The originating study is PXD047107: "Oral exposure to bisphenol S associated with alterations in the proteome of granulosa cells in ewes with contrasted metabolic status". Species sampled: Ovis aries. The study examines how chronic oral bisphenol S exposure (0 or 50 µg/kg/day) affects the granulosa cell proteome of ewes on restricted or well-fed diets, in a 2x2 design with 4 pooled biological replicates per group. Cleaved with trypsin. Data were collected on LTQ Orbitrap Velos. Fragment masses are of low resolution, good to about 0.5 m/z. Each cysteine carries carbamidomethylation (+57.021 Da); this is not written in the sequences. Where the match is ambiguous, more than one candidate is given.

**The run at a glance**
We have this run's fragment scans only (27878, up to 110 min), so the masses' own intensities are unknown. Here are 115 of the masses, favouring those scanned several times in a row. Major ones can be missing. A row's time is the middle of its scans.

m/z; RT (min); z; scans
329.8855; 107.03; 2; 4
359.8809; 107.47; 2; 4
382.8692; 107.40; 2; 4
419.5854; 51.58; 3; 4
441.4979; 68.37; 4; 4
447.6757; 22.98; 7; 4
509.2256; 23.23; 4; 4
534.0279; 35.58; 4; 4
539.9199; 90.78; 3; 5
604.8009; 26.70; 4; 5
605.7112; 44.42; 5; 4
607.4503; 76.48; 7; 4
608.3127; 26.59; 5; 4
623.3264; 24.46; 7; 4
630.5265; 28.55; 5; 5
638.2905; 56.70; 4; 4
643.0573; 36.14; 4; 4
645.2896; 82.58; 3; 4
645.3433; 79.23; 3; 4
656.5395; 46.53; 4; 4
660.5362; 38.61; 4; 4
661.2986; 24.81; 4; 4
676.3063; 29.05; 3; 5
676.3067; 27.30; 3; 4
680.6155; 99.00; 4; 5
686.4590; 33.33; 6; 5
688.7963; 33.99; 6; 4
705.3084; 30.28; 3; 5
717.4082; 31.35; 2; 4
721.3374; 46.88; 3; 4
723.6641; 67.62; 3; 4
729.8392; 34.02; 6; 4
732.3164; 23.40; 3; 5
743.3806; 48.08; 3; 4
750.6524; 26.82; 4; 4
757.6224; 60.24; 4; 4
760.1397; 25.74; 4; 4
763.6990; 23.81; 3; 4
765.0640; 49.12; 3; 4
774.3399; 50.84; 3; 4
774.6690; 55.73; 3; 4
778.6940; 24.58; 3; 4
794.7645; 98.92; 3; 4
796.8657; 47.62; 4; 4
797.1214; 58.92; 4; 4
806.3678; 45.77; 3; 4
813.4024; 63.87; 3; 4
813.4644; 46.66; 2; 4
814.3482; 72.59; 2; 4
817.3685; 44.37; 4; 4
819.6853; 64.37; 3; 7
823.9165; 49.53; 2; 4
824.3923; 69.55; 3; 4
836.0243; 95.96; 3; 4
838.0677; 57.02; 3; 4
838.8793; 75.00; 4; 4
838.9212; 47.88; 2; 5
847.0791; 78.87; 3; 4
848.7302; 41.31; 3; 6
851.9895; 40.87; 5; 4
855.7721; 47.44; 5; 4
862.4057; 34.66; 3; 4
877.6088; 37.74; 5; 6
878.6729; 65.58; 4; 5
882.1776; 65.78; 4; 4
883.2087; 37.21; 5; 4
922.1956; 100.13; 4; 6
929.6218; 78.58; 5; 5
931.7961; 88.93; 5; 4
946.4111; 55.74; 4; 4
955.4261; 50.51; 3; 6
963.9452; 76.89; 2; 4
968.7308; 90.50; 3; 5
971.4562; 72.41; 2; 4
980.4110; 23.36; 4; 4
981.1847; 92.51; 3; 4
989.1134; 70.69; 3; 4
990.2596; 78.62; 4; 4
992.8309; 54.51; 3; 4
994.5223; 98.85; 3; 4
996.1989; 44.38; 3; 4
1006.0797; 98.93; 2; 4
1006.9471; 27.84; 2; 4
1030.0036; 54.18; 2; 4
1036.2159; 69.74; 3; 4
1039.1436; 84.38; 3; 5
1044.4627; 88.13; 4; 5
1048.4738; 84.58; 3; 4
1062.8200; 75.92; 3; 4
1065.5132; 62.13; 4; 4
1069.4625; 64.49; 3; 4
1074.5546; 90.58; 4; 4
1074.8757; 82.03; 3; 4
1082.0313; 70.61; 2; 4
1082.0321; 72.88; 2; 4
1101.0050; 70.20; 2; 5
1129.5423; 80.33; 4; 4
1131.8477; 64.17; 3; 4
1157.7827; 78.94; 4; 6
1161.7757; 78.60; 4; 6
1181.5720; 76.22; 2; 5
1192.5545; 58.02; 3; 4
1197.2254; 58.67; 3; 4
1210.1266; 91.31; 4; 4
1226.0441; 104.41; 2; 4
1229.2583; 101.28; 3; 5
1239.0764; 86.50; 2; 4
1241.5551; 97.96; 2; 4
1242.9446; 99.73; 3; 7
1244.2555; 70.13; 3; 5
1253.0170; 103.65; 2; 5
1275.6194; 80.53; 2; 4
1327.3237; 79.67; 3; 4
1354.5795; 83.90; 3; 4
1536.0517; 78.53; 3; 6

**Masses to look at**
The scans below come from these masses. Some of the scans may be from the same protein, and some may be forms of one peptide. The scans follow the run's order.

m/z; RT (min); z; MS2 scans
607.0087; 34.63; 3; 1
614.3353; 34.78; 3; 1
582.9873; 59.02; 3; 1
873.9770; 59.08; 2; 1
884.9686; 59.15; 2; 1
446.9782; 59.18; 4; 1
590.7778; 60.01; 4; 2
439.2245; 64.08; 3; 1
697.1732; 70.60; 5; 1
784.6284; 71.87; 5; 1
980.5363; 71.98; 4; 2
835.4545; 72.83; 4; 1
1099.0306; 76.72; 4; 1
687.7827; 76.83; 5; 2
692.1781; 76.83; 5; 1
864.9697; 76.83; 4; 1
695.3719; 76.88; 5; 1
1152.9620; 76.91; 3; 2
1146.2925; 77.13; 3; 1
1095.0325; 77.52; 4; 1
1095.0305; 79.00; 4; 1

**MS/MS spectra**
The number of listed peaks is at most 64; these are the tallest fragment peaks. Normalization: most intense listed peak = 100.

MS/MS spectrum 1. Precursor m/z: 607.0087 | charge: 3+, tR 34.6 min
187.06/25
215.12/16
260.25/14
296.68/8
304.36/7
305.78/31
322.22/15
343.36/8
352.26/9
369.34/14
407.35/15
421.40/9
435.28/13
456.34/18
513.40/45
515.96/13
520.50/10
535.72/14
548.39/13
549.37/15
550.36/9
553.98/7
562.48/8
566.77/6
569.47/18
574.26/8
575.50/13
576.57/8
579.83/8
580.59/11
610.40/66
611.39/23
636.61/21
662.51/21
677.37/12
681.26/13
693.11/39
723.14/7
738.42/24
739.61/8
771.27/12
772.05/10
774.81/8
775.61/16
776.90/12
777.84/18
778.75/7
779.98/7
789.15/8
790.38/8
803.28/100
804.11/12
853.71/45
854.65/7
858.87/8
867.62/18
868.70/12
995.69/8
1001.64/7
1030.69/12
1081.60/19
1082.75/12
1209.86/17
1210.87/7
Assigned peaks: 369.34 = y3+ | 456.34 = y4+ | 513.40 = y5+ | 610.40 = y6+ | 305.78 = y6++ | 738.42 = y7+ | 867.62 = y8+ | 1030.69 = y9+ | 515.96 = y9++ | 579.83 = y10++ | 636.61 = y11++ | 693.11 = y12++ | 803.28 = y14++ | 853.71 = y15++ | 215.12 = b2+ | 435.28 = b4+ | 548.39 = b5+ | 1081.60 = b9+ | 1209.86 = b10+ | 549.37 = b15+++ | 352.26 = y3-NH3+ | 407.35 = a4+ | 611.39 = y6+ isotope | 739.61 = y7+ isotope | 868.70 = y8+ isotope | 1082.75 = b9+ isotope | 1210.87 = b10+ isotope
Likeliest peptide: ITGYIIKYEKPGSPPR
Est. probability: 0.99

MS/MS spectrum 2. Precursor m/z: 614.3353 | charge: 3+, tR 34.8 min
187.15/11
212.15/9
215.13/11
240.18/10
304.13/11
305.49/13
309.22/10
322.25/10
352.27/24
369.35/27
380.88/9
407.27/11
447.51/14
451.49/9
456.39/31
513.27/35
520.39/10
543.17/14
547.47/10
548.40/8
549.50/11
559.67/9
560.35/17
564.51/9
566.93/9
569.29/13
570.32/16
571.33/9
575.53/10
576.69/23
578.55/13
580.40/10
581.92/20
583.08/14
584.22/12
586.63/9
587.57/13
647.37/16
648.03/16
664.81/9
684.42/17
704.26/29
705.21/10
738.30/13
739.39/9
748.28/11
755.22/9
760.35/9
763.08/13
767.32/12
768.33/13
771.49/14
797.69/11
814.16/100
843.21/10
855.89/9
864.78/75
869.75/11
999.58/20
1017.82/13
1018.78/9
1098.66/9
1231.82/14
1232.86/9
Against scan 1, the neutral mass is about 21.98 Da heavier. Shared peaks include scan 1's y3+, y4+ and y5+. Moved by the same mass, divided by the ion's charge: that scan's b10+ to 1231.82, y11++ to 647.37, y12++ to 704.26, y14++ to 814.16, y15++ to 864.78.
Assigned peaks: 369.35 = y3+ | 456.39 = y4+ | 513.27 = y5+ | 647.37 = y11++ | 704.26 = y12++ | 814.16 = y14++ | 864.78 = y15++ | 1231.82 = b10+ | 352.27 = y3-NH3+ | 520.39 = a5+ | 1232.86 = b10+ isotope
Likeliest peptide: ITGYIIKYEKPGSPPR with a sodium ion in place of a proton (+21.982 Da) (unlocalised)
Est. probability: 0.90

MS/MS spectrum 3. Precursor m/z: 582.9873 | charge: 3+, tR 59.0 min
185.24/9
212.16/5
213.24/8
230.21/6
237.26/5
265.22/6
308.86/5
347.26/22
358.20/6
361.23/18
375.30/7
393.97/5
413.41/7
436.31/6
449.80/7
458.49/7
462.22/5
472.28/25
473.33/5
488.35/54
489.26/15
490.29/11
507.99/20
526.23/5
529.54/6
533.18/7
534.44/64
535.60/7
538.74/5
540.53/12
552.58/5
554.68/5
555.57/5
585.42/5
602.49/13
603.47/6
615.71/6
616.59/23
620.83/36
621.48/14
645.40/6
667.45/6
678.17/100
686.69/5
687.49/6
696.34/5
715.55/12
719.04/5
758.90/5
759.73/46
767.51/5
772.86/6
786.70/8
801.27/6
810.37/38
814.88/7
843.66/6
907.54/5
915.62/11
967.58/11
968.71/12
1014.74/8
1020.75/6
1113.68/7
Assigned peaks: 488.35 = y4+ | 616.59 = y5+ | 308.86 = y5++ | 715.55 = y6+ | 786.70 = y7+ | 393.97 = y7++ | 915.62 = y8+ | 458.49 = y8++ | 1014.74 = y9+ | 620.83 = y11++ | 678.17 = y12++ | 759.73 = y13++ | 810.37 = y14++ | 540.53 = y14+++ | 230.21 = b3+ | 413.41 = y3-H2O+ | 213.24 = b3-NH3+ | 375.30 = b4-H2O+ | 602.49 = b6-H2O+ | 472.28 = b9-H2O++ | 1113.68 = b11-H2O+ | 507.99 = y9++ or b10-H2O++ | 489.26 = y4+ isotope
Likeliest peptide: GATYNIIVEAVKGQQR
Est. probability: 0.99

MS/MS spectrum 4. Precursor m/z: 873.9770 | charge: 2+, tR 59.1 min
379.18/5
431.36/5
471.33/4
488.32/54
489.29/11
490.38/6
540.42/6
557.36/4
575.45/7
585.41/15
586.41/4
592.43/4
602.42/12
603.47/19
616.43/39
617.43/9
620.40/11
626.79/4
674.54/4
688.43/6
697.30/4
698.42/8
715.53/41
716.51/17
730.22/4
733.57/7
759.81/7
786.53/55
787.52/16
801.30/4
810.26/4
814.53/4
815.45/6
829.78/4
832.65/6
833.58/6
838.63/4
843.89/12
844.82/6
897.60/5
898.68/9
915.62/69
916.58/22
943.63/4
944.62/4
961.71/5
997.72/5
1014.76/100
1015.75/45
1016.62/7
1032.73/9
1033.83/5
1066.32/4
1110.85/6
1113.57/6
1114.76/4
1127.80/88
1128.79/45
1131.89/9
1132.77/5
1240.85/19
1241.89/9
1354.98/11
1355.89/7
Same neutral mass as scan 3, in a different charge state and at about the same time. Recurring here: that scan's y4+, y5+, y6+, y7+, y8+ and y9+.
Assigned peaks: 431.36 = y3+ | 488.32 = y4+ | 616.43 = y5+ | 715.53 = y6+ | 786.53 = y7+ | 915.62 = y8+ | 1014.76 = y9+ | 1127.80 = y10+ | 1240.85 = y11+ | 1354.98 = y12+ | 620.40 = b6+ | 733.57 = b7+ | 832.65 = b8+ | 961.71 = b9+ | 1032.73 = b10+ | 1131.89 = b11+ | 471.33 = y4-NH3+ | 698.42 = y6-NH3+ | 897.60 = y8-H2O+ | 997.72 = y9-NH3+ | 602.42 = b6-H2O+ | 603.47 = b6-NH3+ | 814.53 = b8-H2O+ | 815.45 = b8-NH3+ | 943.63 = b9-H2O+ | 944.62 = b9-NH3+ | 592.43 = a6+ | 617.43 = y5+ isotope | 787.52 = y7+ isotope | 916.58 = y8+ isotope | 1015.75 = y9+ isotope | 1033.83 = b10+ isotope | 1128.79 = y10+ isotope | 1132.77 = b11+ isotope | 1241.89 = y11+ isotope | 1355.89 = y12+ isotope
Likeliest peptide: GATYNIIVEAVKGQQR
Est. probability: 0.99

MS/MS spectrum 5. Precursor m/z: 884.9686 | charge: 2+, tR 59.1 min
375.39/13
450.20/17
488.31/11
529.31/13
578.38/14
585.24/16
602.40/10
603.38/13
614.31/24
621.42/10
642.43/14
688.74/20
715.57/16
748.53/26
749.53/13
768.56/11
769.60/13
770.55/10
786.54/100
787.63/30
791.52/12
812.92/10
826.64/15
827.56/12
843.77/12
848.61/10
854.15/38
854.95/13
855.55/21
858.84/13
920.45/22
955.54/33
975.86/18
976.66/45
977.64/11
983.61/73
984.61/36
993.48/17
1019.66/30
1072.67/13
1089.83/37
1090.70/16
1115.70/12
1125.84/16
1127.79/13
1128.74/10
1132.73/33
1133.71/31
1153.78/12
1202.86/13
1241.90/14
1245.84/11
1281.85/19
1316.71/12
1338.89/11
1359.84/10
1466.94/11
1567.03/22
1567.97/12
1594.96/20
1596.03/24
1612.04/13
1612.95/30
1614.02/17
Assigned peaks: none made
Likeliest peptide: unassigned

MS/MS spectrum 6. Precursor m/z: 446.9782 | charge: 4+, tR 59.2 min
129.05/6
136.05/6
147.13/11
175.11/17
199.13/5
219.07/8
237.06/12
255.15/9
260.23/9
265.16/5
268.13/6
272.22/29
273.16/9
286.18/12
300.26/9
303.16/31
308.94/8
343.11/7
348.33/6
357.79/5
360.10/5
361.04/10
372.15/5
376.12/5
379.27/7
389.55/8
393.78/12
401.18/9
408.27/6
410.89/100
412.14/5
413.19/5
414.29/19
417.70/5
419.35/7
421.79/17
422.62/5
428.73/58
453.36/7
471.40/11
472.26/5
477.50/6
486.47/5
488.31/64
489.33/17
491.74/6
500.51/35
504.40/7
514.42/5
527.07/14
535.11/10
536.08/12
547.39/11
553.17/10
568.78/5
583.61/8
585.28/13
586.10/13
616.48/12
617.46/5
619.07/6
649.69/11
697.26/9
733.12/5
Compared with scan 3, the neutral mass is about 37.94 Da heavier. Recurring here: that scan's y4+, y5+ and y7++. Moved by the same mass, divided by the ion's charge: scan 3's y14+++ to 553.17.
Assigned peaks: 175.11 = y1+ | 303.16 = y2+ | 488.31 = y4+ | 616.48 = y5+ | 393.78 = y7++ | 583.61 = y10++ | 389.55 = y10+++ | 553.17 = y14+++ | 129.05 = b2+ | 500.51 = b9++ | 536.08 = b10++ | 585.28 = b11++ | 649.69 = b12++ | 286.18 = y2-NH3+ | 414.29 = y3-NH3+ | 527.07 = y9++ or b10-H2O++ | 136.05 = imm. Y | 489.33 = y4+ isotope | 617.46 = y5+ isotope
Likeliest peptide: GATYNIIVEAVKGQQR plus a calcium ion in place of two protons (+37.947 Da), site not determined
Est. probability: 0.90

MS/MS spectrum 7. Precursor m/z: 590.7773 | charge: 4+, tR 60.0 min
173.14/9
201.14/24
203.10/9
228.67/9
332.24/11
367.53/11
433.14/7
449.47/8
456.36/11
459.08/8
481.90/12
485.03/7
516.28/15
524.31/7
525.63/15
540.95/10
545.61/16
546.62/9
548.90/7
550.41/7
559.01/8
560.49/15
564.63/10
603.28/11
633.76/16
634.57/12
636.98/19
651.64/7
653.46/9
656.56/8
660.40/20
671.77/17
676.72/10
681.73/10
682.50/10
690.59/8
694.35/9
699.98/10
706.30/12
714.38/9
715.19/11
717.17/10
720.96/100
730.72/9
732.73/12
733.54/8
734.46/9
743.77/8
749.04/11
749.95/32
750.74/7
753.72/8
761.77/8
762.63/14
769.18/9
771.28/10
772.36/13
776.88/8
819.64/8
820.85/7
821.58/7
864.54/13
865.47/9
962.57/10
Assigned peaks: 516.28 = y4+ | 603.28 = y5+ | 660.40 = y6+ | 864.54 = y8+ | 720.96 = y19+++ | 749.95 = y20+++ | 201.14 = b2+ | 749.04 = b13++ | 173.14 = a2+ | 865.47 = y8+ isotope
Likeliest peptide: LSDSGFKLSCQCLGFGSGHFR
Est. probability: 0.90

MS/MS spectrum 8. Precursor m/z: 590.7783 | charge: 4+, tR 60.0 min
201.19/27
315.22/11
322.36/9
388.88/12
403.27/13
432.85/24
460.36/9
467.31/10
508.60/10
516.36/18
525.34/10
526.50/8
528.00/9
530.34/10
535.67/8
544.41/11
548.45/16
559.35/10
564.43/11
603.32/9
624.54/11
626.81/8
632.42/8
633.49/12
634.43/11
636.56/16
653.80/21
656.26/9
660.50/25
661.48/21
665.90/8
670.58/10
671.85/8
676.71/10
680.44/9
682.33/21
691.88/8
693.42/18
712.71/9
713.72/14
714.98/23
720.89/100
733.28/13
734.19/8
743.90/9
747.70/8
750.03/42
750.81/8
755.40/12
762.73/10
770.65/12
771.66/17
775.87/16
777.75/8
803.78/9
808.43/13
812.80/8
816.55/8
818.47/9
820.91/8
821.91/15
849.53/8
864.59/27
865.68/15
The same precursor as scan 7 and at about the same time. Shared peaks include scan 7's b2+, y4+, y6+, y8+, y19+++ and y20+++.
Assigned peaks: 322.36 = y2+ | 516.36 = y4+ | 660.50 = y6+ | 864.59 = y8+ | 633.49 = y11++ | 720.89 = y19+++ | 750.03 = y20+++ | 201.19 = b2+ | 403.27 = b4+ | 460.36 = b5+ | 548.45 = b10++ | 603.32 = y5+ or b11-H2O++ | 865.68 = y8+ isotope
Likeliest peptide: LSDSGFKLSCQCLGFGSGHFR
Est. probability: 0.95

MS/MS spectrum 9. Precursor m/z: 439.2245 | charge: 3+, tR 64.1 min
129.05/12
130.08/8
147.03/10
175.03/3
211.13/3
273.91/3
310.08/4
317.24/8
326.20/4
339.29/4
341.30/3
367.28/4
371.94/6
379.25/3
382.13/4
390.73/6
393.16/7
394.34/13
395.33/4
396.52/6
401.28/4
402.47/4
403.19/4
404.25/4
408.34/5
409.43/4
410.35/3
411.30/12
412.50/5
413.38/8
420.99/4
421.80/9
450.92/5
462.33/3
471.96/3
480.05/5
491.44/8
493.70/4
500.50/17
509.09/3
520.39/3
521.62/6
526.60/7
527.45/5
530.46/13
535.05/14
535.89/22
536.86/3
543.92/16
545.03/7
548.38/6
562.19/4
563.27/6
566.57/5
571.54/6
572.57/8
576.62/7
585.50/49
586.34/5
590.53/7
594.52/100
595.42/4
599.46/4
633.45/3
Assigned peaks: none made
Likeliest peptide: no confident match

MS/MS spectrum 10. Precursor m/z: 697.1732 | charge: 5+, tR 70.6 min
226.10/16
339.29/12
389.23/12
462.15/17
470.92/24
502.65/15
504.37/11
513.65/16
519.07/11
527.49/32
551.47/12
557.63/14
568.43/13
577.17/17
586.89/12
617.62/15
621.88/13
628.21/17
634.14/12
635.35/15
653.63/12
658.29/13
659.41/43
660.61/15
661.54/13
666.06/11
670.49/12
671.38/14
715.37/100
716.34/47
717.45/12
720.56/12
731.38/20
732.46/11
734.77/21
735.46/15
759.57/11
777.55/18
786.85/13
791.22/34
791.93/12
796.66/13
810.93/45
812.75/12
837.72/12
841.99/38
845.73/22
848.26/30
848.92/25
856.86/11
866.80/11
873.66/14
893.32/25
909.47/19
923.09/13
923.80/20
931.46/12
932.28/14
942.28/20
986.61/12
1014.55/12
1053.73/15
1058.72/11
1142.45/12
Assigned peaks: 659.41 = y6+ | 873.66 = y8+ | 986.61 = y9+ | 893.32 = y16++ | 1058.72 = y19++ | 715.37 = b6+ | 470.92 = b8++ | 1053.73 = b9+ | 527.49 = b9++ | 660.61 = y6+ isotope | 716.34 = b6+ isotope
Likeliest peptide: KKTDELPQLVTLPHPNLHGPEILDVPSTVQK with a calcium ion in place of two protons (+37.947 Da) (unlocalised)
Est. probability: 0.40

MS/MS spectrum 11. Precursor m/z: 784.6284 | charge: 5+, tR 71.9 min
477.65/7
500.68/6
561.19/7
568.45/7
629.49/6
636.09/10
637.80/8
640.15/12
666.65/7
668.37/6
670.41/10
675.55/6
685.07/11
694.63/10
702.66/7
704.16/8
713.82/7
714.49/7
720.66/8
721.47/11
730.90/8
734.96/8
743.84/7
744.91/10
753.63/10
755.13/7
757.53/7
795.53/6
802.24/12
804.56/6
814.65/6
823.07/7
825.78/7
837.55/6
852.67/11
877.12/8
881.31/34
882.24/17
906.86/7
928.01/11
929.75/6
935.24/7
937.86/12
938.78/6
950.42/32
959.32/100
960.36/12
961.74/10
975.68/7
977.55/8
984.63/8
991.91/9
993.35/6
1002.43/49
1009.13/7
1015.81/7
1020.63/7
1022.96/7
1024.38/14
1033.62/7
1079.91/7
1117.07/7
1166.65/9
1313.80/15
Assigned peaks: 959.32 = y17++ | 720.66 = y19+++ | 802.24 = b15++ | 852.67 = b16++ | 881.31 = b17++ | 937.86 = b18++ | 1002.43 = b19++ | 753.63 = b22+++
Likeliest peptide: EVVPRPRPGVTEATITGLEPGTEYTIQVIALKNNQK
Est. probability: 0.85

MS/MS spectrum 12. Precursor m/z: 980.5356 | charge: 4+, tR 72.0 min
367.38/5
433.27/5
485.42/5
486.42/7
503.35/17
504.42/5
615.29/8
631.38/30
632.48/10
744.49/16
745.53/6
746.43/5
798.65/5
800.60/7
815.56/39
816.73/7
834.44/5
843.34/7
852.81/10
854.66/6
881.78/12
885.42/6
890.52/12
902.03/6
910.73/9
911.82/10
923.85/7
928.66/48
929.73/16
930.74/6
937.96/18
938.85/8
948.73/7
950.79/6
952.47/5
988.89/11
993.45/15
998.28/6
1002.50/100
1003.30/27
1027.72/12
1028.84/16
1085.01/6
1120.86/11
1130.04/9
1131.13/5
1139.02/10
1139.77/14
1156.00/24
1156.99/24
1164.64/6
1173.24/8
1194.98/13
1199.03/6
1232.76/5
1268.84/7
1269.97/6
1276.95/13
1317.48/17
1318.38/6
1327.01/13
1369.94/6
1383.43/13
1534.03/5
Same neutral mass as scan 11, at another charge and at about the same time. The peaks in common include that scan's b16++, b18++ and b19++.
Assigned peaks: 503.35 = y4+ | 631.38 = y5+ | 744.49 = y6+ | 815.56 = y7+ | 928.66 = y8+ | 1027.72 = y9+ | 1268.84 = y11+ | 1369.94 = y12+ | 910.73 = y16++ | 834.44 = b7+ | 852.81 = b16++ | 937.96 = b18++ | 1002.50 = b19++ | 1130.04 = b22++ | 1139.77 = b32+++ | 485.42 = y4-H2O+ | 1120.86 = b22-H2O++ | 1317.48 = b25-H2O++ | 504.42 = y4+ isotope | 632.48 = y5+ isotope | 816.73 = y7+ isotope | 929.73 = y8+ isotope | 1269.97 = y11+ isotope
Likeliest peptide: EVVPRPRPGVTEATITGLEPGTEYTIQVIALKNNQK
Est. probability: 0.99

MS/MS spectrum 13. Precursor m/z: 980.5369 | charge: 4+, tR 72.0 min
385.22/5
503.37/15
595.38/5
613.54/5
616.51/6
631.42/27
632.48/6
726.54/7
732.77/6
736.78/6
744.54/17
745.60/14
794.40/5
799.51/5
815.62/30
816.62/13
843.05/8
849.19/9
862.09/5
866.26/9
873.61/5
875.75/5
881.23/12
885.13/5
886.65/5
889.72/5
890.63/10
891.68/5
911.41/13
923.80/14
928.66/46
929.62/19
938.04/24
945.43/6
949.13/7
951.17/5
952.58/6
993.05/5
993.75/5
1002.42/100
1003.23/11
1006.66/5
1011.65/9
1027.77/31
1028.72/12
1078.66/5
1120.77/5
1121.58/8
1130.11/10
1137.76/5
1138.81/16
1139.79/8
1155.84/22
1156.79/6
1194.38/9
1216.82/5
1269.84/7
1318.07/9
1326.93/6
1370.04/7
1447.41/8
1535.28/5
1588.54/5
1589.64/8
Same precursor as scan 12 and at about the same time. The peaks in common include scan 12's b22++, y4+, y5+, y6+, y7+, y8+, y9+ and y12+.
Assigned peaks: 503.37 = y4+ | 631.42 = y5+ | 744.54 = y6+ | 815.62 = y7+ | 928.66 = y8+ | 1027.77 = y9+ | 1155.84 = y10+ | 1370.04 = y12+ | 911.41 = y25+++ | 881.23 = b17++ | 1002.42 = b19++ | 1130.11 = b22++ | 1194.38 = b23++ | 1588.54 = b30++ | 613.54 = y5-H2O+ | 726.54 = y6-H2O+ | 1137.76 = y10-H2O+ | 1138.81 = y10-NH3+ | 1120.77 = b22-H2O++ | 632.48 = y5+ isotope | 929.62 = y8+ isotope | 1028.72 = y9+ isotope | 1139.79 = y10-NH3+ isotope | 1156.79 = y10+ isotope
Likeliest peptide: EVVPRPRPGVTEATITGLEPGTEYTIQVIALKNNQK
Est. probability: 0.90

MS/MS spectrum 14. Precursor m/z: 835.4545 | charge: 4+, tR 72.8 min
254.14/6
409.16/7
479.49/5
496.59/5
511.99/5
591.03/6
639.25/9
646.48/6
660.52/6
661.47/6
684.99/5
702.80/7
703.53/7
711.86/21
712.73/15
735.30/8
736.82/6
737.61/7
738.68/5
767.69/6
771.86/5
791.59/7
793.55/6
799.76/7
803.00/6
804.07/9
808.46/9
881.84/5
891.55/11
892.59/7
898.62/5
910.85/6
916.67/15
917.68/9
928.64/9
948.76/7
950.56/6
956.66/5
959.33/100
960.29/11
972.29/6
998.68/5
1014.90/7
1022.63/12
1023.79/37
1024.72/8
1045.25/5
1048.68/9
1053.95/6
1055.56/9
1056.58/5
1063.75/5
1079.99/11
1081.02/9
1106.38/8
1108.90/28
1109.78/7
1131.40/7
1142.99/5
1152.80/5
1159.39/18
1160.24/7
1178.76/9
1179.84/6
Assigned peaks: 928.64 = y8+ | 959.33 = y17++ | 1023.79 = y18++ | 1079.99 = y19++ | 1108.90 = y20++ | 1159.39 = y21++ | 737.61 = b7+ | 808.46 = b8+ | 1022.63 = b10+ | 711.86 = b14++ | 891.55 = b9-H2O+
Likeliest peptide: PRPGVTEATITGLEPGTEYTIQVIALKNNQK
Est. probability: 0.90

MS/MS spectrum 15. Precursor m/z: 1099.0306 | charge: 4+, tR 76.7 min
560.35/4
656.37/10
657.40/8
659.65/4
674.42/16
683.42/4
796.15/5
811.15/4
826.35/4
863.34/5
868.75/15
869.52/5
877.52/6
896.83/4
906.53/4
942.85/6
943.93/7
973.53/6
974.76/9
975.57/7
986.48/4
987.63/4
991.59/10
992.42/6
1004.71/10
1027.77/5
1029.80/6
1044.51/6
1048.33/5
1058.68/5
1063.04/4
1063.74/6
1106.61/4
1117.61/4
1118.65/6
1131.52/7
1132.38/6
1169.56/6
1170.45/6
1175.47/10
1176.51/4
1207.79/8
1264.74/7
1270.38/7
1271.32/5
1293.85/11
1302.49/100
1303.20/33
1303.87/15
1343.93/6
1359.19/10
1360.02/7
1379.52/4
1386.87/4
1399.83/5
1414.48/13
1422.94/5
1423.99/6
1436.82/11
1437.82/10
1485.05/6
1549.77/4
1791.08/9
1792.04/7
Assigned peaks: 1175.47 = y20++ | 1302.49 = y23++ | 1359.19 = y24++ | 560.35 = b5+ | 674.42 = b6+ | 991.59 = b9+ | 1106.61 = b10+ | 1207.79 = b11+ | 1264.74 = b12+ | 1293.85 = y23-H2O++ | 1414.48 = y25-H2O++ | 656.37 = b6-H2O+ | 973.53 = b9-H2O+ | 974.76 = b9-NH3+ or y16++ | 992.42 = b9+ isotope
Likeliest peptide: TPFITNPGYDTGNGIQLPGTSGQQPSLGQQ(+0.98)M(+15.99)IFEEHGFRR
Est. probability: 0.15
Other possibilities: TPFITNPGYDTGNGIQLPGTSGQQPSLGQ(+0.98)QM(+15.99)IFEEHGFRR (0.15)
Localization is not certain.

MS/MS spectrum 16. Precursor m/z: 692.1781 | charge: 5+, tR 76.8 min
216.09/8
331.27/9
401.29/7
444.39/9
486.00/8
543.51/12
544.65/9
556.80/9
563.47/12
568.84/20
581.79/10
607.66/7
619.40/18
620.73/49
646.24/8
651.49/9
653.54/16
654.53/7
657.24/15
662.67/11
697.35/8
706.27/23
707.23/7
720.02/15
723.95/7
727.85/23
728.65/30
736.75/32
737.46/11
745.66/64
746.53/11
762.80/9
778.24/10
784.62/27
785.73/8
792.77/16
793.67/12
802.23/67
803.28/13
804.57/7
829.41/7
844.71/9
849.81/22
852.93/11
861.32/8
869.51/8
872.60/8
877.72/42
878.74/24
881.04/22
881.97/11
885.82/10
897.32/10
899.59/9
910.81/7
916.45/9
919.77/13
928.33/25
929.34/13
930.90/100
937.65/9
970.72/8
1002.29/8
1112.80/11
Compared with scan 11, this peptide measures about 462.25 Da lighter. Recurring here: scan 11's b15++, b17++, b18++ and b19++. Shifted by that mass, divided by the ion's charge: scan 11's y17++ to 727.85 (y13++ here).
Assigned peaks: 331.27 = y3+ | 444.39 = y4+ | 543.51 = y5+ | 784.62 = y7+ | 727.85 = y13++ | 877.72 = y16++ | 745.66 = b14++ | 802.23 = b15++ | 568.84 = b16+++ | 881.04 = b17++ | 937.65 = b18++ | 1002.29 = b19++ | 720.02 = b21+++ | 970.72 = b9-H2O+ | 785.73 = y7+ isotope
Likeliest peptide: EVVPRPRPGVTEATITGLEPGTEYTIQVIALK and a sodium ion in place of a proton (+21.982 Da), position not fixed by the fragments
Est. probability: 0.90

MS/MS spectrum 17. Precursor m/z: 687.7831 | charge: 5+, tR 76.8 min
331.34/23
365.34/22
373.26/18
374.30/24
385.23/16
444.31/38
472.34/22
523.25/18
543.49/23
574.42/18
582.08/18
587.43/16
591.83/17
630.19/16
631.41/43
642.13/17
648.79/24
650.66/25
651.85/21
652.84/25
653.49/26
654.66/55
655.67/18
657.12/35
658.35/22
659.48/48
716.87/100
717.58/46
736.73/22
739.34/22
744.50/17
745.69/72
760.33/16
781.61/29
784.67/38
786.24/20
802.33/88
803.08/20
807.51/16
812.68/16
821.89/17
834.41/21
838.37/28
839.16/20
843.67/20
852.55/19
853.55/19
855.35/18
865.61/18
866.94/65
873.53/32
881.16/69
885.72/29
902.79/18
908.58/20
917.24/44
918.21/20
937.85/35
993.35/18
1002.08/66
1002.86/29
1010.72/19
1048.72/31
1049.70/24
Relative to scan 16, the neutral mass is about 21.97 Da lighter. The peaks in common include that scan's b15++, b17++, b18++, b19++, y3+, y4+, y5+ and y7+. Moved by the same mass, divided by the ion's charge: scan 16's y16++ to 866.94.
Assigned peaks: 331.34 = y3+ | 444.31 = y4+ | 543.49 = y5+ | 784.67 = y7+ | 885.72 = y8+ | 1048.72 = y9+ | 866.94 = y16++ | 917.24 = y17++ | 834.41 = b7+ | 659.48 = b12++ | 745.69 = b14++ | 802.33 = b15++ | 852.55 = b16++ | 881.16 = b17++ | 937.85 = b18++ | 1002.08 = b19++ | 653.49 = y6-H2O+ | 1049.70 = y9+ isotope
Likeliest peptide: EVVPRPRPGVTEATITGLEPGTEYTIQVIALK
Est. probability: 0.90

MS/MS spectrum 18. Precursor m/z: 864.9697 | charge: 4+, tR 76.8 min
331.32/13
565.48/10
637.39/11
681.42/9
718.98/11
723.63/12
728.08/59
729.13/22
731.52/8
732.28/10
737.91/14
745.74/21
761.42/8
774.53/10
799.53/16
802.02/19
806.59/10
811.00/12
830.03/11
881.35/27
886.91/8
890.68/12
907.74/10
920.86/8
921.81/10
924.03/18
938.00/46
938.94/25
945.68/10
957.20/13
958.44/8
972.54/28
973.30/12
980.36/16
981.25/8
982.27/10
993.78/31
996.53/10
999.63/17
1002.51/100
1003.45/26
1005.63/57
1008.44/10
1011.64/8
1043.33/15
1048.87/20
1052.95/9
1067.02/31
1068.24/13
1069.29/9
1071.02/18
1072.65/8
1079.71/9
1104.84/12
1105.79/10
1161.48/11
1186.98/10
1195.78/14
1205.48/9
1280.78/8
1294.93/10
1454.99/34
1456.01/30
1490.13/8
Assigned peaks: 331.32 = y3+ | 1048.87 = y9+ | 1454.99 = y13+ | 728.08 = y13++ | 1011.64 = y28+++ | 745.74 = b14++ | 802.02 = b15++ | 881.35 = b17++ | 938.00 = b18++ | 1002.51 = b19++ | 1205.48 = b23++ | 1067.02 = b30+++ | 1005.63 = b28+++ or y28-H2O+++ | 1456.01 = y13+ isotope
Likeliest peptide: EVVPRPRPGVTEATITGLEPGTEYTIQVIALK plus a sodium ion in place of a proton (+21.982 Da), site not determined
Est. probability: 0.40

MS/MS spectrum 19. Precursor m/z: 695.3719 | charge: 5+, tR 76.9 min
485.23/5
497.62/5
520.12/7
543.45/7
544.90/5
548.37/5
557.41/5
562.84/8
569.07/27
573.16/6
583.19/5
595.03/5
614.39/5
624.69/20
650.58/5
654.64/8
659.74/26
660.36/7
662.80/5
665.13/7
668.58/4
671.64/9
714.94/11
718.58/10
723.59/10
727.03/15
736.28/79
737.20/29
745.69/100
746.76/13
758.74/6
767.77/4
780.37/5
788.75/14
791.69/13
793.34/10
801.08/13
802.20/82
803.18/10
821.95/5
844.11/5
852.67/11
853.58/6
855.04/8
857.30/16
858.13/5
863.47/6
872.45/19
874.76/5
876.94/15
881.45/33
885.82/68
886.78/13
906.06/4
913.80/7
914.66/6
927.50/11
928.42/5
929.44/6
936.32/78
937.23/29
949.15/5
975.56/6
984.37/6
Assigned peaks: 543.45 = y5+ | 671.64 = y6+ | 936.32 = y17++ | 745.69 = b14++ | 802.20 = b15++ | 852.67 = b16++ | 881.45 = b17++ | 885.82 = y16++ or y8+
Likeliest peptide: EVVPRPRPGVTEATITGLEPGTEYTIQVIALK and a calcium ion in place of two protons (+37.947 Da), position not fixed by the fragments
Est. probability: 0.40

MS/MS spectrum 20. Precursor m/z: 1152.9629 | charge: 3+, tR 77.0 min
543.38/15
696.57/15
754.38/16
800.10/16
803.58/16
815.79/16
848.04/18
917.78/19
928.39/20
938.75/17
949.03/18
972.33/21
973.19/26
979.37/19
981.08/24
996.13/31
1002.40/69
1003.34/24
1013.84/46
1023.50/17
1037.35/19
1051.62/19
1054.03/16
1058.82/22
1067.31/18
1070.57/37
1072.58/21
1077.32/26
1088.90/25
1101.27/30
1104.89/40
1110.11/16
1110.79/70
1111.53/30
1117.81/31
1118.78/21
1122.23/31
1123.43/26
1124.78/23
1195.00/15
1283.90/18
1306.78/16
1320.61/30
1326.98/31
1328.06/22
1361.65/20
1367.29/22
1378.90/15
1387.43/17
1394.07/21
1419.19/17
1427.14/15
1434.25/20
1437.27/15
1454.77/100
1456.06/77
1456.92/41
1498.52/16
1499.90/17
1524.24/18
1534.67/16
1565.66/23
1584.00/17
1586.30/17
Assigned peaks: 543.38 = y5+ | 1454.77 = y13+ | 1584.00 = y14+ | 1070.57 = y20++ | 1565.66 = y29++ | 1110.11 = y31+++ | 1002.40 = b19++ | 1394.07 = b26++ | 972.33 = b27+++ | 1498.52 = b28-H2O++ | 928.39 = y17++ or b18-H2O++
Likeliest peptide: EVVPRPRPGVTEATITGLEPGTEYTIQVIALK plus a sodium ion in place of a proton (+21.982 Da), site not determined
Est. probability: 0.30

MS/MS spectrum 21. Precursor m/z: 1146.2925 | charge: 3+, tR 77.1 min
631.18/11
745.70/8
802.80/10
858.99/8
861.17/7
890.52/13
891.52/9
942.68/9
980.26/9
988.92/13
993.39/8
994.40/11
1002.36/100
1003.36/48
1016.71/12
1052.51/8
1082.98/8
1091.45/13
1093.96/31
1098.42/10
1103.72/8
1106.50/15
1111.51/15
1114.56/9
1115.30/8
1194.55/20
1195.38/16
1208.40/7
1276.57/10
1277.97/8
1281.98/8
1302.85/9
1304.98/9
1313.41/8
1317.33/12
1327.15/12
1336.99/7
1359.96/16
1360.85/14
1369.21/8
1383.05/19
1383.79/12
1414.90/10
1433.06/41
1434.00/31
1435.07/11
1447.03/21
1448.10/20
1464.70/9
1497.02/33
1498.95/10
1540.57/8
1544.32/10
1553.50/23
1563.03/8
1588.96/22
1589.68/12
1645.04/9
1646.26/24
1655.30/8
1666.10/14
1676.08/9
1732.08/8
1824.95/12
Assigned peaks: 1563.03 = y14+ | 1676.08 = y15+ | 745.70 = b14++ | 1002.36 = b19++ | 1194.55 = b23++ | 1383.05 = b26++ | 1497.02 = b28++ | 1553.50 = b29++ | 1588.96 = b30++ | 1317.33 = b25-H2O++ | 1544.32 = b29-H2O++
Likeliest peptide: EVVPRPRPGVTEATITGLEPGTEYTIQ(+0.98)VIALK as its M+1 isotope
Est. probability: 0.40

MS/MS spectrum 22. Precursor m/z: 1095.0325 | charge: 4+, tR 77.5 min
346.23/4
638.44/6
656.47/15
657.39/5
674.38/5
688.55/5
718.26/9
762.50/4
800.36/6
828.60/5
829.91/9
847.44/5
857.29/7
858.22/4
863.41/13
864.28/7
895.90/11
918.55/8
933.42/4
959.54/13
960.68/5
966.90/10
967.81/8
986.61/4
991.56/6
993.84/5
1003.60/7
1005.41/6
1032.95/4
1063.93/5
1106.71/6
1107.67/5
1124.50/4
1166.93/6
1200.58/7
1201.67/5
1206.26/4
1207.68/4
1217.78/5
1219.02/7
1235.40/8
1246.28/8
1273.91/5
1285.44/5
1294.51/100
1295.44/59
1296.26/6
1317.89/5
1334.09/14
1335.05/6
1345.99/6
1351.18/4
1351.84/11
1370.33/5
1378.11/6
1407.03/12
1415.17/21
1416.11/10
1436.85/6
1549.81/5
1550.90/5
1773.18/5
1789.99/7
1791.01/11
Assigned peaks: 918.55 = y15++ | 966.90 = y16++ | 1217.78 = y21++ | 1246.28 = y22++ | 1294.51 = y23++ | 863.41 = y23+++ | 1351.18 = y24++ | 1415.17 = y25++ | 1235.40 = y34+++ | 346.23 = b3+ | 674.38 = b6+ | 828.60 = b8+ | 991.56 = b9+ | 1106.71 = b10+ | 1207.68 = b11+ | 718.26 = b14++ | 1789.99 = b17+ | 656.47 = b6-H2O+ | 1107.67 = b10+ isotope
Likeliest peptide: TPFITNPGYDTGNGIQLPGTSGQQPSLGQQ(+0.98)MIFEEHGFRR
Est. probability: 0.35
Other possibilities: TPFITNPGYDTGNGIQLPGTSGQQPSLGQ(+0.98)QMIFEEHGFRR (0.35); TPFITNPGYDTGNGIQLPGTSGQQ(+0.98)PSLGQQMIFEEHGFRR (0.05); TPFITNPGYDTGNGIQLPGTSGQ(+0.98)QPSLGQQMIFEEHGFRR (0.05)
Localization is not certain.

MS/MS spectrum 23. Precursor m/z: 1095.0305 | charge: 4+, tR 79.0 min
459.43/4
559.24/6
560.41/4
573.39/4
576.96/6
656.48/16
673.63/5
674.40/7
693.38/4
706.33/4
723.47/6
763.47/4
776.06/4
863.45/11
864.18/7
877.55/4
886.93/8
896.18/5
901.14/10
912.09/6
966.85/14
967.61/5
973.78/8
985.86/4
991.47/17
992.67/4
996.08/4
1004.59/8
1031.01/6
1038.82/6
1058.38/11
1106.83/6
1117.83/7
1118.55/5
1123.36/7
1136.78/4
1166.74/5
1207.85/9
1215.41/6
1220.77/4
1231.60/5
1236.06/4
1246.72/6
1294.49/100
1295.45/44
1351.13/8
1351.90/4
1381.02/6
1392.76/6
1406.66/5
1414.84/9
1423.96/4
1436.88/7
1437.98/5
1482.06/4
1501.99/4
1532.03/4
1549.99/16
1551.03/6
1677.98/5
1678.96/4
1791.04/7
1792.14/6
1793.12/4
Assigned peaks: 966.85 = y16++ | 1123.36 = y19++ | 1166.74 = y20++ | 1294.49 = y23++ | 863.45 = y23+++ | 1351.13 = y24++ | 901.14 = y24+++ | 1414.84 = y25++ | 459.43 = b4+ | 674.40 = b6+ | 991.47 = b9+ | 1106.83 = b10+ | 1207.85 = b11+ | 1436.88 = b14+ | 1549.99 = b15+ | 1677.98 = b16+ | 1791.04 = b17+ | 656.48 = b6-H2O+ | 1246.72 = b12-H2O+ | 1058.38 = b21-H2O++ | 992.67 = b9+ isotope | 1437.98 = b14+ isotope | 1551.03 = b15+ isotope | 1678.96 = b16+ isotope | 1792.14 = b17+ isotope
Likeliest peptide: TPFITNPGYDTGN(+0.98)GIQLPGTSGQQPSLGQQMIFEEHGFRR
Est. probability: 0.45
Other possibilities: TPFITNPGYDTGNGIQLPGTSGQQPSLGQQ(+0.98)MIFEEHGFRR (0.05); TPFITNPGYDTGNGIQLPGTSGQQPSLGQ(+0.98)QMIFEEHGFRR (0.05)
Localization is not certain.

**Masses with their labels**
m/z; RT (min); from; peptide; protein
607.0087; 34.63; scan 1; ITGYIIKYEKPGSPPR; Fibronectin (A0A6P3E1Q0)
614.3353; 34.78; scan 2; ITGYIIKYEKPGSPPR with a sodium ion in place of a proton (+21.982 Da) (unlocalised); Fibronectin (A0A6P3E1Q0)
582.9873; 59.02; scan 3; GATYNIIVEAVKGQQR; Fibronectin (A0A6P3E1Q0)
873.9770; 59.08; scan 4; GATYNIIVEAVKGQQR; Fibronectin (A0A6P3E1Q0)
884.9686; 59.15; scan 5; unknown; -
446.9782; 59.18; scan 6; GATYNIIVEAVKGQQR and a calcium ion in place of two protons (+37.947 Da), position not fixed by the fragments; Fibronectin (A0A6P3E1Q0)
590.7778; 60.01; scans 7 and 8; LSDSGFKLSCQCLGFGSGHFR; Fibronectin (A0A6P3E1Q0)
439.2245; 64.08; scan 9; unknown; -
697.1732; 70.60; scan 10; KKTDELPQLVTLPHPNLHGPEILDVPSTVQK, carrying a calcium ion in place of two protons (+37.947 Da) at an undetermined site (only a guess); Fibronectin (A0A6P3E1Q0), if the peptide is right
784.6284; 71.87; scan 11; EVVPRPRPGVTEATITGLEPGTEYTIQVIALKNNQK; Fibronectin (A0A6P3E1Q0)
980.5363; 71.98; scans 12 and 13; EVVPRPRPGVTEATITGLEPGTEYTIQVIALKNNQK; Fibronectin (A0A6P3E1Q0)
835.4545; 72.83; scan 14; PRPGVTEATITGLEPGTEYTIQVIALKNNQK; Fibronectin (A0A6P3E1Q0)
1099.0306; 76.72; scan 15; TPFITNPGYDTGNGIQLPGTSGQQPSLGQQ(+0.98)M(+15.99)IFEEHGFRR (only a guess); Fibronectin (A0A6P3E1Q0), if the peptide is right
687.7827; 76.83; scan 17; EVVPRPRPGVTEATITGLEPGTEYTIQVIALK; Fibronectin (A0A6P3E1Q0)
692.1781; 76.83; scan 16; EVVPRPRPGVTEATITGLEPGTEYTIQVIALK + a sodium ion in place of a proton (+21.982 Da) (site open); Fibronectin (A0A6P3E1Q0)
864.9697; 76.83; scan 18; EVVPRPRPGVTEATITGLEPGTEYTIQVIALK with a sodium ion in place of a proton (+21.982 Da); the site is not settled (only a guess); Fibronectin (A0A6P3E1Q0), if the peptide is right
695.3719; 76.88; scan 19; EVVPRPRPGVTEATITGLEPGTEYTIQVIALK with a calcium ion in place of two protons (+37.947 Da) (unlocalised) (only a guess); Fibronectin (A0A6P3E1Q0), if the peptide is right
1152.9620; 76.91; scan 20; EVVPRPRPGVTEATITGLEPGTEYTIQVIALK with a sodium ion in place of a proton (+21.982 Da) (unlocalised) (only a guess); Fibronectin (A0A6P3E1Q0), if the peptide is right
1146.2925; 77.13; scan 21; EVVPRPRPGVTEATITGLEPGTEYTIQ(+0.98)VIALK as its M+1 isotope (only a guess); Fibronectin (A0A6P3E1Q0), if the peptide is right
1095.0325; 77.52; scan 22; TPFITNPGYDTGNGIQLPGTSGQQPSLGQQ(+0.98)MIFEEHGFRR (only a guess); Fibronectin (A0A6P3E1Q0), if the peptide is right
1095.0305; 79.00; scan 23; TPFITNPGYDTGN(+0.98)GIQLPGTSGQQPSLGQQMIFEEHGFRR (only a guess); Fibronectin (A0A6P3E1Q0), if the peptide is right

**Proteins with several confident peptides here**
- Scans 1, 2, 3, 4, 6, 7, 8, 11, 12, 13, 14, 16 and 17: 6 peptides of Fibronectin (JEQ12_009821, A0A6P3E1Q0). These scans cover residues 1841-1892, 2076-2091 and 2135-2155 of its 2297 residues. Scans 10, 15, 18, 19, 20, 21, 22 and 23 may belong here too.